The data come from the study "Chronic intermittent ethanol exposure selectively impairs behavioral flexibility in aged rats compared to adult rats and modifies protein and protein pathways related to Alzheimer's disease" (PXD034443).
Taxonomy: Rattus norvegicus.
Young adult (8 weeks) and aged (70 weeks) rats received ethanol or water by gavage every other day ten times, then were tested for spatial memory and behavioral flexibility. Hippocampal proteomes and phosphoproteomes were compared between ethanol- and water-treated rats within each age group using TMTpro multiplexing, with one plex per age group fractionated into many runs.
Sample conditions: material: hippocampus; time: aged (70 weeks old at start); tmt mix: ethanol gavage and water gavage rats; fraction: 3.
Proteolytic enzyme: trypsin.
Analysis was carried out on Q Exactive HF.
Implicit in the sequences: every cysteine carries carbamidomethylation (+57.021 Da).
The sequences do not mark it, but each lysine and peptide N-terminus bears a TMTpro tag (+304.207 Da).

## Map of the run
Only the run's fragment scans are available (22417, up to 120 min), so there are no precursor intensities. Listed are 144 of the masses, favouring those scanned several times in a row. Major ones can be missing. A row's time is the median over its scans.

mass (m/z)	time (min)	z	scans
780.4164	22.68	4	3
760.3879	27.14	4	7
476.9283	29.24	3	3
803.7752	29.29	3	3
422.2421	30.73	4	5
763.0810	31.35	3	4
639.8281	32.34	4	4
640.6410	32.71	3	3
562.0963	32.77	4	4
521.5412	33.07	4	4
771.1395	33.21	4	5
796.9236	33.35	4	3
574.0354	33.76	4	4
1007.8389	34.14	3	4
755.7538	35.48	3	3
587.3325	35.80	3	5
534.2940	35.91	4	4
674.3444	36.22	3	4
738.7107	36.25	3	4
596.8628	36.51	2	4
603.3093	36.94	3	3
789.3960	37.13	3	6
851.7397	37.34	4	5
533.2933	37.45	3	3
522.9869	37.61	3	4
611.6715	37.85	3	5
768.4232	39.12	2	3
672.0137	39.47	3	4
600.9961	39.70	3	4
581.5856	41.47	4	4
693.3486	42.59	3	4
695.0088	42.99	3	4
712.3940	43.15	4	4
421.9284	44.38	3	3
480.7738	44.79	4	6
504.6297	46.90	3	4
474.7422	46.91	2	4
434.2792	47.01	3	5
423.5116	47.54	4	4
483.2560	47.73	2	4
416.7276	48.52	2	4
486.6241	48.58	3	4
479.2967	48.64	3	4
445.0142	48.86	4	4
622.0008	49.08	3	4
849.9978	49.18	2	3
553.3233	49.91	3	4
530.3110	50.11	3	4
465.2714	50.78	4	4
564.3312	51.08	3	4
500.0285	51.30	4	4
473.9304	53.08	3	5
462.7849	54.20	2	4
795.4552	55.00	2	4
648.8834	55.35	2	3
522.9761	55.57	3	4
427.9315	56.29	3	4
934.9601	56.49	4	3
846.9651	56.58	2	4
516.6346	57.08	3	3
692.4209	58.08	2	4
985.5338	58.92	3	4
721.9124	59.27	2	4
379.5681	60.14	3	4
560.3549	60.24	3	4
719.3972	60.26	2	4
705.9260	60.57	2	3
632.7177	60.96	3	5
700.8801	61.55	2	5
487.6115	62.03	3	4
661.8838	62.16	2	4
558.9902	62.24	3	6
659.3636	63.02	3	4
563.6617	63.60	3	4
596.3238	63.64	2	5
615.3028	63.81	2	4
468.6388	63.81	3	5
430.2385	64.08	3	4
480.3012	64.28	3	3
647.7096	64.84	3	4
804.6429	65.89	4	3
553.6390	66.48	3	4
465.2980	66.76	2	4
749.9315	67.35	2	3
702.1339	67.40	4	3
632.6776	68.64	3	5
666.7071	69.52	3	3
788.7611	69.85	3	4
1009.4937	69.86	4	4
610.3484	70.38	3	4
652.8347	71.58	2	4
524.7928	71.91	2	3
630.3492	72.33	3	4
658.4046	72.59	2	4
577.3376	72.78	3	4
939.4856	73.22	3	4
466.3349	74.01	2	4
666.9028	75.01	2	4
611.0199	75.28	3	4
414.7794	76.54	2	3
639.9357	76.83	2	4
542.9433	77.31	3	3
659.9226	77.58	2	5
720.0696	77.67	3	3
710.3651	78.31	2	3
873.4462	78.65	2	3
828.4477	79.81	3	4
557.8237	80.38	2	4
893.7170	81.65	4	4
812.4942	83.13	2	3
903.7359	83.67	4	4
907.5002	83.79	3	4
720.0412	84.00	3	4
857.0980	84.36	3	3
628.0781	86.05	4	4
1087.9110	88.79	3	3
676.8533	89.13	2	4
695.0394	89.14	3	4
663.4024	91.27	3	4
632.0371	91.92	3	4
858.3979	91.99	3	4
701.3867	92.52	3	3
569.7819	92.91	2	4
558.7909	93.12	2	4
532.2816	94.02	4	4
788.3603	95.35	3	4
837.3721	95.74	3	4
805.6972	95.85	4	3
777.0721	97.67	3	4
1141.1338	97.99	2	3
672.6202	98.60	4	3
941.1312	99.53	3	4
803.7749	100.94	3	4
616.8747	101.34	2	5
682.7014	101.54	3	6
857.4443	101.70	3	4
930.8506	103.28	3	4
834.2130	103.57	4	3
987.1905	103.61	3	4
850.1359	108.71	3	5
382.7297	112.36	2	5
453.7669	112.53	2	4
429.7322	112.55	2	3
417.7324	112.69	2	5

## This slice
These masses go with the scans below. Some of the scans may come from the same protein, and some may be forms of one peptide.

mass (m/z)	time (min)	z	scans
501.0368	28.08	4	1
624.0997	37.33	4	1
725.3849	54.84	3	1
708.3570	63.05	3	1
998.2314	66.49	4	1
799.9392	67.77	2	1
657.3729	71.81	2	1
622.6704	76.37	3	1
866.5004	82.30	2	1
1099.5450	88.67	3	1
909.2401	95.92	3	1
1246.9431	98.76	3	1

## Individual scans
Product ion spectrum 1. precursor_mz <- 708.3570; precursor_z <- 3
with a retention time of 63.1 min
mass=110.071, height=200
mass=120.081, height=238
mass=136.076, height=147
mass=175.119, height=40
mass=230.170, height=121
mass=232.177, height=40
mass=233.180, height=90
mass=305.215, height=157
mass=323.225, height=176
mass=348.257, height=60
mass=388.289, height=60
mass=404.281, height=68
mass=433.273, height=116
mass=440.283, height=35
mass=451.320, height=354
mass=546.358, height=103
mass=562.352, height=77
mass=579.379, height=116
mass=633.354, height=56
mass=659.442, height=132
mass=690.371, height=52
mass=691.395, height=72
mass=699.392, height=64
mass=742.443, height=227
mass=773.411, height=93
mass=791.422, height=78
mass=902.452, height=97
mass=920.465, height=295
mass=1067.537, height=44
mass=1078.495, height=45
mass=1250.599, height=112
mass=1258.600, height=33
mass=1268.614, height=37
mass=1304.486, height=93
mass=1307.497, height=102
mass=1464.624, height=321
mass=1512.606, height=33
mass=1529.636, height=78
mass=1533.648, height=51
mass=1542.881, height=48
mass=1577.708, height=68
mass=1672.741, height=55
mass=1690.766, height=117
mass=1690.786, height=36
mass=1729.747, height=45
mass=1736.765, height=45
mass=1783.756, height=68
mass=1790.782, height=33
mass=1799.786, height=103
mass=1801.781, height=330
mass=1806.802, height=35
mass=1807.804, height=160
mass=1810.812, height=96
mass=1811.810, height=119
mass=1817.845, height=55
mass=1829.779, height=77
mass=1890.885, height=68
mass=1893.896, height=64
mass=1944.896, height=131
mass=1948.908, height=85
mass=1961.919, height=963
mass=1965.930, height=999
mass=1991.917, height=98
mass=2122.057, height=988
Interpretation: QLLPCEMACNEK and a sodium ion in place of a proton (+21.982 Da), position not fixed by the fragments (weak)
Identified fragments: 451.320: y1 | 1464.624: y9 | 305.215: tag ion | 659.442: b3 | 433.273: b1 | 546.358: b2 | 562.352: y2-18 | 1577.708: y10 | 1672.741: b11 | 1690.786: y11

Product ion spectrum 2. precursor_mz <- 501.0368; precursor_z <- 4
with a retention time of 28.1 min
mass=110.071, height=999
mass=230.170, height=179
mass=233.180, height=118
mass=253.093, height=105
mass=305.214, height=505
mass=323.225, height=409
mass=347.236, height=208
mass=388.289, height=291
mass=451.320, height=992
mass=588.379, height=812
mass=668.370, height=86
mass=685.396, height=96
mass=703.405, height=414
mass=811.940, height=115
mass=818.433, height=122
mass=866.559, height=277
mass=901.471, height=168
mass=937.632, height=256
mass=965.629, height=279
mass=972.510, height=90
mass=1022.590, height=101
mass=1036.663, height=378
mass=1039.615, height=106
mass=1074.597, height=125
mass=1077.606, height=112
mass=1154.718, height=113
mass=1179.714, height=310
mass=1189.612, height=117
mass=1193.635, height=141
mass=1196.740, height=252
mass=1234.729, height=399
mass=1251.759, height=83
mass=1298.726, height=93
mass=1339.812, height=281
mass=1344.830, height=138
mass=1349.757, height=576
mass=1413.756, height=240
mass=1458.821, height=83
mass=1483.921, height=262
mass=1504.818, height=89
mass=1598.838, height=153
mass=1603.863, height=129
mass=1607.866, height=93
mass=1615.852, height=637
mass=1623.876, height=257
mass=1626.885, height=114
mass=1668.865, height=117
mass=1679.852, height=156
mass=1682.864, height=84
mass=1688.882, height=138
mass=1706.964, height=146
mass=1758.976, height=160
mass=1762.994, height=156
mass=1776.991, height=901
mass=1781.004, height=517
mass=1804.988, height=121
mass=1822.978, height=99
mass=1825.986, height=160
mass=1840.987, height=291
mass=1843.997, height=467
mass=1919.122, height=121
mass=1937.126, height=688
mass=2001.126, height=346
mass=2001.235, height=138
Interpretation: KEVAM(+15.99)DDHK (moderate) / KEVSMDDHK (very weak)
The fragments do not clearly separate these candidates.
Identified fragments for the leading candidate: 110.071: imm(H) | 451.320: y1 | 588.379: y2 | 1349.757: b7-64 | 305.214: tag ion | 703.405: y3 | 1234.729: b6-64 | 1036.663: b4 | 2001.126: parent | 965.629: b3 | 866.559: b2 | 937.632: a3 | 1413.756: b7 | 901.471: y5-64 | 818.433: y4 | 685.396: y3-18 | 1298.726: b6 | 972.510: y6-64

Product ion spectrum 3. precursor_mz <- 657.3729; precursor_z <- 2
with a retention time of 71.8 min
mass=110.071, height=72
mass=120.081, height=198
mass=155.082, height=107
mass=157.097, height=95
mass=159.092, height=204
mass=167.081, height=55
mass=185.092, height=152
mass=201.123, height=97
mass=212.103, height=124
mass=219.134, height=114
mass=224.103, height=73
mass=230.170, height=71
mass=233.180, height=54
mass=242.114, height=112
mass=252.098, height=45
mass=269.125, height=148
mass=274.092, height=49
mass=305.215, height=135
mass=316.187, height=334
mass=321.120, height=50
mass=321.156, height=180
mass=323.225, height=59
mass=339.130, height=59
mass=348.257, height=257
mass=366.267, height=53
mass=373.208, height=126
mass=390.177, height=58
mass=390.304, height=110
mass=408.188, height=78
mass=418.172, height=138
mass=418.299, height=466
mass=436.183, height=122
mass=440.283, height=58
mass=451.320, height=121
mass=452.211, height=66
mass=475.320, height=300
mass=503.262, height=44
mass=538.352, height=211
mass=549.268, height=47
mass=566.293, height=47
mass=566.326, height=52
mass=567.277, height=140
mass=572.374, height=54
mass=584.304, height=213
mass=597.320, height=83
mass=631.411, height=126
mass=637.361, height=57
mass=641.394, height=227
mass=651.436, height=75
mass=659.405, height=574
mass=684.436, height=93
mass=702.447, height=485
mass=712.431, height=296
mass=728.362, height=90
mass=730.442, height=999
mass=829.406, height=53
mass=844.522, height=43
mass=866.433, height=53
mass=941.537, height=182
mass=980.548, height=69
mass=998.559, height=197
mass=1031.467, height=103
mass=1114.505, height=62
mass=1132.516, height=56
Interpretation: LGPSAPNGPSI (very strong)
Identified fragments: 730.442: b5 | 659.405: b4 | 702.447: a5 | 418.299: b1 | 316.187: y3 | 475.320: b2 | 712.431: b5-18 | 641.394: b4-18 | 584.304: y6 | 998.559: b8 | 941.537: b7 | 185.092: internal PS | 269.125: internal PNG | 567.277: y6-17 | 305.215: tag ion | 631.411: a4 | 373.208: y4 | 212.103: internal PN | 219.134: y2 | 242.114: internal GPS | 390.304: a1 | 155.082: internal GP | 201.123: y2-18 | 157.097: internal PS-28 | 224.103: internal GPS-18 | 980.548: b8-18 | 167.081: internal PS-18 | 572.374: b3 | 566.293: y6-18

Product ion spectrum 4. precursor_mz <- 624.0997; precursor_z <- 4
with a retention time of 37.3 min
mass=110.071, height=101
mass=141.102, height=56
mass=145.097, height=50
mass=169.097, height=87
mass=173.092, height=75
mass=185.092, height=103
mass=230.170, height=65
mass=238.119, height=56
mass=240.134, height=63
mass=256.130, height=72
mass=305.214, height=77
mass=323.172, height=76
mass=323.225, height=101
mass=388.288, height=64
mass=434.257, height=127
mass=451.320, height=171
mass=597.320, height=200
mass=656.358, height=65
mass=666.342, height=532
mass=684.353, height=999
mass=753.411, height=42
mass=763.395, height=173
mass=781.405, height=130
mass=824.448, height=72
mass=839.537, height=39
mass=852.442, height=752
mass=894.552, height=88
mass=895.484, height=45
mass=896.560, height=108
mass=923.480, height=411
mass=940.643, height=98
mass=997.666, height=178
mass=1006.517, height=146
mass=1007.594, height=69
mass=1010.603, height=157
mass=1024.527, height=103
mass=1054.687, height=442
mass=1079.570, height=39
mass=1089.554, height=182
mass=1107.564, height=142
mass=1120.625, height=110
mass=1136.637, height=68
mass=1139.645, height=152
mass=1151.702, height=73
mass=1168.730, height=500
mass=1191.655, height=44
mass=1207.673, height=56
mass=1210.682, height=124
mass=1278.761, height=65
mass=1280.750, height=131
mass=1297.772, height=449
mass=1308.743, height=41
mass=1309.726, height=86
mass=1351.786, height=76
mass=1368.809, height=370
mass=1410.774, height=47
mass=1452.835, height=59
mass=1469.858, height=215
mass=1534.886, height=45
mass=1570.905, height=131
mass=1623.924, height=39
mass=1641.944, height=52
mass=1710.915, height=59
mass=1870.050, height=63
Interpretation: EYSPAATTAENGGGKK (very strong)
Identified fragments: 684.353: b3 | 852.442: b5 | 666.342: b3-18 | 1168.730: y6 | 1297.772: y7 | 1054.687: y5 | 923.480: b6 | 1368.809: y8 | 1469.858: y9 | 597.320: b2 | 997.666: y4 | 763.395: b4-18 | 451.320: y1 | 1006.517: b7-18 | 1107.564: b8-18 | 1570.905: y10 | 1280.750: y7-17 | 781.405: b4 | 434.257: b1 | 1024.527: b7 | 185.092: internal SP | 940.643: y3 | 169.097: internal PA | 305.214: tag ion | 1351.786: y8-17 | 173.092: internal AT | 1151.702: y6-17 | 256.130: internal SPA | 824.448: a5 | 656.358: a3 | 240.134: internal PAA | 1452.835: y9-17 | 141.102: internal PA-28 | 238.119: internal SPA-18 | 1641.944: y11 | 145.097: internal AT-28 | 895.484: a6 | 753.411: a4 | 1623.924: y11-18

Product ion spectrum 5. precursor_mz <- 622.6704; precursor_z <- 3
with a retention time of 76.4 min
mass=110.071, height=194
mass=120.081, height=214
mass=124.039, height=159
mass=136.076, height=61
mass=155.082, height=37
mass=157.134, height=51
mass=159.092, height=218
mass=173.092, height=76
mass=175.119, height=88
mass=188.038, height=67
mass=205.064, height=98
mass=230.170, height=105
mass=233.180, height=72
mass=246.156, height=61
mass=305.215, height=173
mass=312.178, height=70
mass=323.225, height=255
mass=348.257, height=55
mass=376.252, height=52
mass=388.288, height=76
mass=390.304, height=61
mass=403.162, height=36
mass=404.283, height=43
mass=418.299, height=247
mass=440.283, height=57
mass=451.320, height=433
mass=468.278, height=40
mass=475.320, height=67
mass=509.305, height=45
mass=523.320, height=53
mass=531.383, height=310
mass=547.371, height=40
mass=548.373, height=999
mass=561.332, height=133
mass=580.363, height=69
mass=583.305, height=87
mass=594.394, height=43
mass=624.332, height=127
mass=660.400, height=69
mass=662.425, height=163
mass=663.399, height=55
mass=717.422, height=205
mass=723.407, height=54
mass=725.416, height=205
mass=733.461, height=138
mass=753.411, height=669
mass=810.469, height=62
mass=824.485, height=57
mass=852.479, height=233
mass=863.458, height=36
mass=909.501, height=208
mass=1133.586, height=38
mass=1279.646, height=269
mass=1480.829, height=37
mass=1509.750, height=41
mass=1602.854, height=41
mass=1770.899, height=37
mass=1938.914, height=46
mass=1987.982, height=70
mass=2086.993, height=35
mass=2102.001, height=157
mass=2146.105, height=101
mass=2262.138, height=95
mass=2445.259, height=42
Interpretation: YDGLVGM(+15.99)FDPK (very strong)
Identified fragments: 548.373: y2 | 753.411: b4 | 451.320: y1 | 852.479: b5 | 120.081: imm(F) | 909.501: b6 | 725.416: a4 | 305.215: tag ion | 583.305: b2 | 810.469: y4 | 136.076: imm(Y) | 824.485: a5 | 440.283: a1 | 663.399: y3 | 468.278: b1

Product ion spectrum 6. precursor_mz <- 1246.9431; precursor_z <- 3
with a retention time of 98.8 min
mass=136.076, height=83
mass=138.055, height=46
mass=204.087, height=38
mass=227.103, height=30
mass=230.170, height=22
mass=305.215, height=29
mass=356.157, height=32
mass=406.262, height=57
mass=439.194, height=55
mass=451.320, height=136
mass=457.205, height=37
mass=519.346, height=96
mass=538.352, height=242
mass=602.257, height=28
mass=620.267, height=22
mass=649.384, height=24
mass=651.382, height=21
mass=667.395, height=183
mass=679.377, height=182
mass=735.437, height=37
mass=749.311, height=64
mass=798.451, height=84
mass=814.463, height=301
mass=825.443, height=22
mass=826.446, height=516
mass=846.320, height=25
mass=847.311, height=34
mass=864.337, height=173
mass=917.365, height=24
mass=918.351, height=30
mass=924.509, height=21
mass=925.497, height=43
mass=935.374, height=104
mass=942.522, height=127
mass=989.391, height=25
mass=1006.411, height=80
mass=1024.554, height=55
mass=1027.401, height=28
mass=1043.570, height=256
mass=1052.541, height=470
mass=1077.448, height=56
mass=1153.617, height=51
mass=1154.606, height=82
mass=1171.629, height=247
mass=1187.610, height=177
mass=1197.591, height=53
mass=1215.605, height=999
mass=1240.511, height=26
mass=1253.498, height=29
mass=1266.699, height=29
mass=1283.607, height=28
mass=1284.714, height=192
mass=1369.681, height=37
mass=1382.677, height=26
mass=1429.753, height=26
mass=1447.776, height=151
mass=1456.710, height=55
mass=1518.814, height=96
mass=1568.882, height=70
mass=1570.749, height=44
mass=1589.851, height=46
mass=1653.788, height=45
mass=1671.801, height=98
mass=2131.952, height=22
Interpretation: TICFPEYPGSNTYEDAAAYIQTQFESK (very strong)
Identified fragments: 1215.605: b7 | 826.446: b4 | 1052.541: b6 | 814.463: y4 | 1043.570: y6 | 1171.629: y7 | 538.352: y2 | 1284.714: y8 | 667.395: y3 | 679.377: b3 | 1187.610: a7 | 1447.776: y9 | 451.320: y1 | 942.522: y5 | 1671.801: b12 | 519.346: b2 | 1518.814: y10 | 798.451: a4 | 136.076: imm(Y) | 1154.606: y7-17 | 406.262: b1 | 1456.710: b10 | 1197.591: b7-18 | 1153.617: y7-18 | 1589.851: y11 | 1653.788: b12-18 | 1570.749: b11 | 925.497: y5-17 | 1369.681: b9 | 457.205: internal PGSNT | 356.157: internal PGSN | 227.103: internal PE | 305.215: tag ion | 1266.699: y8-18 | 1429.753: y9-18 | 649.384: y3-18 | 620.267: internal PGSNTY | 2131.952: b16-18 | 651.382: a3 | 924.509: y5-18

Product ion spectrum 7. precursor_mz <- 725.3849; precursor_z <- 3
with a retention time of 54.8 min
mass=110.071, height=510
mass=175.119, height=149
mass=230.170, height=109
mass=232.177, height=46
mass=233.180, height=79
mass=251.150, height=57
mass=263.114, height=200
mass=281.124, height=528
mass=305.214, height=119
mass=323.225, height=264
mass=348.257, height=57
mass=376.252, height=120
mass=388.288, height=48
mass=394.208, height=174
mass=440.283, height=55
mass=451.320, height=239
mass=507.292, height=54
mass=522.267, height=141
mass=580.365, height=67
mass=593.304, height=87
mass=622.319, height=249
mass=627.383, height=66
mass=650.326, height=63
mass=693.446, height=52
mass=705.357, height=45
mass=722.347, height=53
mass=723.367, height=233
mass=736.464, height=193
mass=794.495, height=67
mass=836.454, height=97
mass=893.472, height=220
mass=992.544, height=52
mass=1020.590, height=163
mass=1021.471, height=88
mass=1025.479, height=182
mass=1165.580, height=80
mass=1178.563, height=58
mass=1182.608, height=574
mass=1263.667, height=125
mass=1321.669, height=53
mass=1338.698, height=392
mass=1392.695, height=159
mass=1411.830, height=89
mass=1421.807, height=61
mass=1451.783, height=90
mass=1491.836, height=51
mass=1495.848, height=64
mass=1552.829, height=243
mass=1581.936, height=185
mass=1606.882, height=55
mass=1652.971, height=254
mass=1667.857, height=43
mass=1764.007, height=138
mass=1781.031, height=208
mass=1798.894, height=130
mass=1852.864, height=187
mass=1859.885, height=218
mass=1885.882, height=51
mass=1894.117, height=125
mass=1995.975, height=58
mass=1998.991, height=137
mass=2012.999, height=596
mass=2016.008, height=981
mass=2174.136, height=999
Interpretation: AMDTLGVEYGD(-18.01)KER (weak) / AMDTLGVE(-18.01)YGDKER (weak)
Same sequence; the site is what is uncertain.
Identified fragments for the leading candidate: 2174.136: parent | 1182.608: y7 | 1338.698: y9 | 622.319: b3 | 1552.829: y11 | 723.367: b4 | 893.472: b6 | 736.464: y3 | 175.119: y1 | 1798.894: y13 | 1263.667: y8-18 | 376.252: b1 | 305.214: tag ion | 836.454: b5 | 1451.783: y10 | 1165.580: y7-17 | 348.257: a1 | 507.292: b2 | 1321.669: y9-17 | 992.544: b7 | 705.357: b4-18 | 1667.857: y12

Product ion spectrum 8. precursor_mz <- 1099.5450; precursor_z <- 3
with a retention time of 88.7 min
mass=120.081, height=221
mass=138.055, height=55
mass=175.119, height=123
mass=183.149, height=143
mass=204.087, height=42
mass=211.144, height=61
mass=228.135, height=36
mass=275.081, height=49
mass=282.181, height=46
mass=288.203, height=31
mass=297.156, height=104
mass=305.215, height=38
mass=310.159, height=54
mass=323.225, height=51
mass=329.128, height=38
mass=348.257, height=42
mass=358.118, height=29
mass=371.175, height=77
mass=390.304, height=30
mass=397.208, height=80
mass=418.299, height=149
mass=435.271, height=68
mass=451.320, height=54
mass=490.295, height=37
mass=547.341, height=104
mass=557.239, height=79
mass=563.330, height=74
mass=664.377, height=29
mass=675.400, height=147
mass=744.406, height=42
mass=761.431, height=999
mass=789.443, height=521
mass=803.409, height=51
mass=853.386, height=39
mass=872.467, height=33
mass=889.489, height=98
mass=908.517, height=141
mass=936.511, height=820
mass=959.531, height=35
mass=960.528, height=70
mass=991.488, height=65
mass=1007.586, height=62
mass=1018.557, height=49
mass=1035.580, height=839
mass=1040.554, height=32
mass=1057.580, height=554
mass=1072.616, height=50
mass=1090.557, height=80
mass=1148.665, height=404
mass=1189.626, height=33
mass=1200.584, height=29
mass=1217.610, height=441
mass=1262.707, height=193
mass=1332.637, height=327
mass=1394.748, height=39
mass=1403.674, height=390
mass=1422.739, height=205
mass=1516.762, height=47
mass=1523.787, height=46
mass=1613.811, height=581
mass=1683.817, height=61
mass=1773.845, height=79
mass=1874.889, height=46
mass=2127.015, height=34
Interpretation: IEQNFVLNCTCPIADCPAQPTGAFIR (very strong)
Identified fragments: 761.431: y7 | 1035.580: b6 | 936.511: b5 | 1613.811: y15 | 1057.580: y10 | 789.443: b4 | 1217.610: y11 | 1148.665: b7 | 1403.674: y13 | 1332.637: y12 | 120.081: imm(F) | 1422.739: b9 | 1262.707: b8 | 418.299: b1 | 675.400: b3 | 183.149: internal PI-28 | 908.517: a5 | 175.119: y1 | 547.341: b2 | 297.156: internal PAQ | 889.489: y8 | 397.208: internal PIAD | 1773.845: y16 | 557.239: internal PIADC | 371.175: internal CPI | 563.330: y5 | 960.528: y9 | 435.271: y3 | 1007.586: a6 | 1683.817: b11 | 211.144: internal PI | 275.081: internal NC | 1018.557: b6-17 | 1516.762: y14 | 282.181: internal PIA | 1874.889: y17 | 1523.787: b10 | 744.406: y7-17 | 1394.748: a9 | 329.128: internal CPA | 305.215: tag ion | 228.135: internal LN | 872.467: y8-17 | 1040.554: y10-17 | 288.203: y2 | 390.304: a1 | 664.377: y6 | 1200.584: y11-17

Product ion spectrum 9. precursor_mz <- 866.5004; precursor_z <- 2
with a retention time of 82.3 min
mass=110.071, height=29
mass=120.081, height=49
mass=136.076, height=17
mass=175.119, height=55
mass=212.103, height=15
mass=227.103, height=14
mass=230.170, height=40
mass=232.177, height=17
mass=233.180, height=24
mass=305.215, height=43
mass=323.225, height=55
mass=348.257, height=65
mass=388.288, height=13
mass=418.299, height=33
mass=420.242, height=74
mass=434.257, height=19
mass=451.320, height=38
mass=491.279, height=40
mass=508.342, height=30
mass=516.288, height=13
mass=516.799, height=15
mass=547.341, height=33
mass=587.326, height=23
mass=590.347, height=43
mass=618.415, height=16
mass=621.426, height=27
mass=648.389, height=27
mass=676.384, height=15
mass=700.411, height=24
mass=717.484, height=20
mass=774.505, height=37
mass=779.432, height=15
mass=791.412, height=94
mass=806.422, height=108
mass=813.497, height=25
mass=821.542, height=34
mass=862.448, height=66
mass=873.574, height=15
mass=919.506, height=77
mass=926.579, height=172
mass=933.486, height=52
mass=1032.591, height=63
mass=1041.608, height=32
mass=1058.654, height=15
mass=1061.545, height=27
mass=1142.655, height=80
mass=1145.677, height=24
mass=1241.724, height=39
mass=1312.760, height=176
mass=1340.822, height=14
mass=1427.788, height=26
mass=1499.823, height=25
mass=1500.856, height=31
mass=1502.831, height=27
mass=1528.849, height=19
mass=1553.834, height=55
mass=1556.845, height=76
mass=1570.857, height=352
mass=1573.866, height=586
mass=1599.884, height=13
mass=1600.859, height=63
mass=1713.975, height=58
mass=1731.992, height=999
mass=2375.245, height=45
Interpretation: DAVTDIIIANNLR (very strong)
Identified fragments: 1731.992: parent | 1312.760: y12 | 926.579: y8 | 806.422: b5 | 1142.655: y10 | 919.506: b6 | 420.242: b1 | 1032.591: b7 | 175.119: y1 | 305.215: tag ion | 590.347: b3 | 491.279: b2 | 1241.724: y11 | 1041.608: y9 | 813.497: y7 | 1145.677: b8 | 700.411: y6 | 587.326: y5 | 516.288: y4

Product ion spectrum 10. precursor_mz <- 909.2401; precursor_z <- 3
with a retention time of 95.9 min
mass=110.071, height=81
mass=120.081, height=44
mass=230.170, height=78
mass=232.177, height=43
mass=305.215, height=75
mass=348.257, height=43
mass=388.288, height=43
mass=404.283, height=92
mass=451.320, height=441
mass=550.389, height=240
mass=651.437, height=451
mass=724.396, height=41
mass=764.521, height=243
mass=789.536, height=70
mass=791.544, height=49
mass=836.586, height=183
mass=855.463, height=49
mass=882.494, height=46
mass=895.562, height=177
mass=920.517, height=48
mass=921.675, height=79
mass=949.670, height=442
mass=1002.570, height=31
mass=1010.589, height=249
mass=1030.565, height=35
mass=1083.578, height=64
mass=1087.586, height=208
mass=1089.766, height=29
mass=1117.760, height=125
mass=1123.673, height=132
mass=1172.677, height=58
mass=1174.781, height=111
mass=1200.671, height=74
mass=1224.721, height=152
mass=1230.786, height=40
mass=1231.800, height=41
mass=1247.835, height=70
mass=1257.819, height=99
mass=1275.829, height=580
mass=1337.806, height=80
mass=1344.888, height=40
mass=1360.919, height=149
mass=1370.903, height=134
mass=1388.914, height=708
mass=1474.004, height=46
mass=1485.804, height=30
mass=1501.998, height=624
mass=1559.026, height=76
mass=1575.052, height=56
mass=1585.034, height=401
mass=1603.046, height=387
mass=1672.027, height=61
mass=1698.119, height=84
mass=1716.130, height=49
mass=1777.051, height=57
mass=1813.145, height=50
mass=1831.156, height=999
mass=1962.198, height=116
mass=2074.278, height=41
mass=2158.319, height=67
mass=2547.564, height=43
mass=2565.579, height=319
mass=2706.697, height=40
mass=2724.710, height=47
Interpretation: VKIPAGTILTLDMLTVK (very strong)
Identified fragments: 1831.156: b12 | 1388.914: b8 | 1501.998: b9 | 1275.829: b7 | 651.437: y3 | 949.670: b3 | 451.320: y1 | 1585.034: b10-18 | 1603.046: b10 | 1010.589: y6 | 764.521: y4 | 550.389: y2 | 836.586: b2 | 895.562: y5 | 1224.721: y8 | 1360.919: a8 | 1370.903: b8-18 | 1123.673: y7 | 1117.760: b5 | 1962.198: b13 | 1174.781: b6 | 1257.819: b7-18 | 404.283: b1 | 1698.119: b11-18 | 1337.806: y9 | 921.675: a3 | 305.215: tag ion | 1247.835: a7 | 2158.319: b15-18 | 1777.051: y14 | 1575.052: a10 | 1813.145: b12-18 | 1716.130: b11 | 1474.004: a9 | 1089.766: a5

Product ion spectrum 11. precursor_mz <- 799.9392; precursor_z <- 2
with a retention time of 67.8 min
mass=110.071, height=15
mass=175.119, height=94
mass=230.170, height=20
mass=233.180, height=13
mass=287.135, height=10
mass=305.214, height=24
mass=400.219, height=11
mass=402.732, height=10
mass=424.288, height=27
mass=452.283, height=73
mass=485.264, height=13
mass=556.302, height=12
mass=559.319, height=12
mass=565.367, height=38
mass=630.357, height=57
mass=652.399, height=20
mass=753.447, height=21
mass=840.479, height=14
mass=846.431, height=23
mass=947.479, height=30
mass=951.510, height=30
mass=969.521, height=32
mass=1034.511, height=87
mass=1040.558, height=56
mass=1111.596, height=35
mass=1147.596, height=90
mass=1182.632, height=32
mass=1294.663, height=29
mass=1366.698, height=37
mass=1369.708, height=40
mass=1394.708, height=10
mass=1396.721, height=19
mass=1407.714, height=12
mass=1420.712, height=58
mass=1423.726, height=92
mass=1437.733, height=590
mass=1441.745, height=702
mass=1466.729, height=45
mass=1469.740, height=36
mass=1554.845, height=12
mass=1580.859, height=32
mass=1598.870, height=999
Interpretation: FLSTSEAAALER (very strong)
Identified fragments: 1598.870: parent | 175.119: y1 | 1147.596: y11 | 1034.511: y10 | 452.283: b1 | 630.357: y6 | 1040.558: b7 | 565.367: b2 | 1111.596: b8 | 1182.632: b9 | 969.521: b6 | 947.479: y9 | 951.510: b6-18 | 424.288: a1 | 305.214: tag ion | 846.431: y8 | 753.447: b4 | 652.399: b3 | 840.479: b5 | 559.319: y5 | 400.219: y3-17 | 287.135: y2-17

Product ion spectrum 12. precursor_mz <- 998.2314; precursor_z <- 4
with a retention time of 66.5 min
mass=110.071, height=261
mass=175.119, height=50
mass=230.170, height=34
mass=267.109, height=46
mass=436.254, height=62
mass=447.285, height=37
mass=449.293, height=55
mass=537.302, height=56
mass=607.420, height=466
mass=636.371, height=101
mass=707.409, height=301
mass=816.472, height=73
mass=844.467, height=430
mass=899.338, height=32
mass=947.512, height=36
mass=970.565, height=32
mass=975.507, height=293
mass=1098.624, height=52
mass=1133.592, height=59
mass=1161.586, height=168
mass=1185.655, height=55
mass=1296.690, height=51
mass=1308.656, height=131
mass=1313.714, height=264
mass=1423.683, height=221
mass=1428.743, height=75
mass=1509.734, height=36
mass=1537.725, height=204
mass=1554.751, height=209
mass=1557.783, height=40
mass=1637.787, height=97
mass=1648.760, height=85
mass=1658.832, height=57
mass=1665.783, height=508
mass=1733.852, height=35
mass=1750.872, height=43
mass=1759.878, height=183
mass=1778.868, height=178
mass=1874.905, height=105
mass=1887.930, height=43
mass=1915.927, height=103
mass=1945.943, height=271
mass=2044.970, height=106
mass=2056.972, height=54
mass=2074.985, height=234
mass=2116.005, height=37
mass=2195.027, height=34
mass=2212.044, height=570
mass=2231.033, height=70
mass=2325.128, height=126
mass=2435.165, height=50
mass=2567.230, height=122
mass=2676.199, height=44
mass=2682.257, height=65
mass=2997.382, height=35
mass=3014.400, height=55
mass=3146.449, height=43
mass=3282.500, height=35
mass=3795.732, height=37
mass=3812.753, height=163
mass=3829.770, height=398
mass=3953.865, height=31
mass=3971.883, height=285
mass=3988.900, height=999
Interpretation: MTVAHMWFDNQIHEADTTEDQSGATFDKR (very strong)
Identified fragments: 2212.044: y17 | 1665.783: b11 | 607.420: y2 | 844.467: b5 | 707.409: b4 | 975.507: b6 | 1945.943: y15 | 1313.714: y9 | 110.071: imm(H) | 2074.985: y16 | 1423.683: b9 | 1537.725: b10 | 1759.878: y13 | 1778.868: b12 | 1161.586: b7 | 1308.656: b8 | 2325.128: y18 | 2567.230: y20 | 2044.970: b14 | 1874.905: y14 | 1915.927: b13 | 636.371: b3 | 1637.787: a11 | 1648.760: b11-17 | 1428.743: y10 | 816.472: a5 | 2231.033: b16 | 2682.257: y21 | 436.254: b1 | 1133.592: a7 | 1658.832: y12 | 537.302: b2 | 1185.655: y8 | 2056.972: y16-18 | 1098.624: y7 | 1296.690: y9-17 | 175.119: y1 | 2435.165: y19-18 | 267.109: internal HE | 1750.872: a12 | 3146.449: y24 | 1887.930: a13 | 1557.783: y11 | 2116.005: b15 | 947.512: a6 | 1509.734: a10 | 2997.382: y23-18 | 2195.027: y17-17 | 970.565: y5

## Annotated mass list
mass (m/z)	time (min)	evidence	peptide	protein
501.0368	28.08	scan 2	KEVAM(+15.99)DDHK (uncertain)	Atp1a2, if the peptide is right
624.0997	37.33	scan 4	EYSPAATTAENGGGKK	Atp1a2
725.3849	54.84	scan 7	AMDTLGVEYGD(-18.01)KER (site uncertain)	Gnao1
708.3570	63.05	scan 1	QLLPCEMACNEK + a sodium ion in place of a proton (+21.982 Da) (site open) (only a guess)	Nans, if the peptide is right
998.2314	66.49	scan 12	MTVAHMWFDNQIHEADTTEDQSGATFDKR	Atp1a2
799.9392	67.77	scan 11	FLSTSEAAALER	a variant or close relative of Yjefn3
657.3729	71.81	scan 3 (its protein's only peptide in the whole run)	LGPSAPNGPSI	Tsc22d4 (rests on one peptide)
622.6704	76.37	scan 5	YDGLVGM(+15.99)FDPK	Hars1
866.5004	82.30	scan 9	DAVTDIIIANNLR	Gnao1
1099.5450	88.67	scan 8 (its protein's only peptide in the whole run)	IEQNFVLNCTCPIADCPAQPTGAFIR	Cul9 (rests on one peptide)
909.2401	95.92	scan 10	VKIPAGTILTLDMLTVK	Nans
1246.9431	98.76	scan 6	TICFPEYPGSNTYEDAAAYIQTQFESK	Gnao1

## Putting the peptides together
- Scans 4 and 12: 2 peptides of Sodium/potassium-transporting ATPase subunit alpha-2 (Atp1a2, P06686). These scans cover residues 8-23 and 384-412 of its 1020 residues. Scan 2 may belong here too.
- Scans 6, 7 and 9: 3 peptides of Guanine nucleotide-binding protein G(o) subunit alpha (Gnao1, P59215). These scans cover residues 87-100, 285-311 and 337-349 of its 354 residues.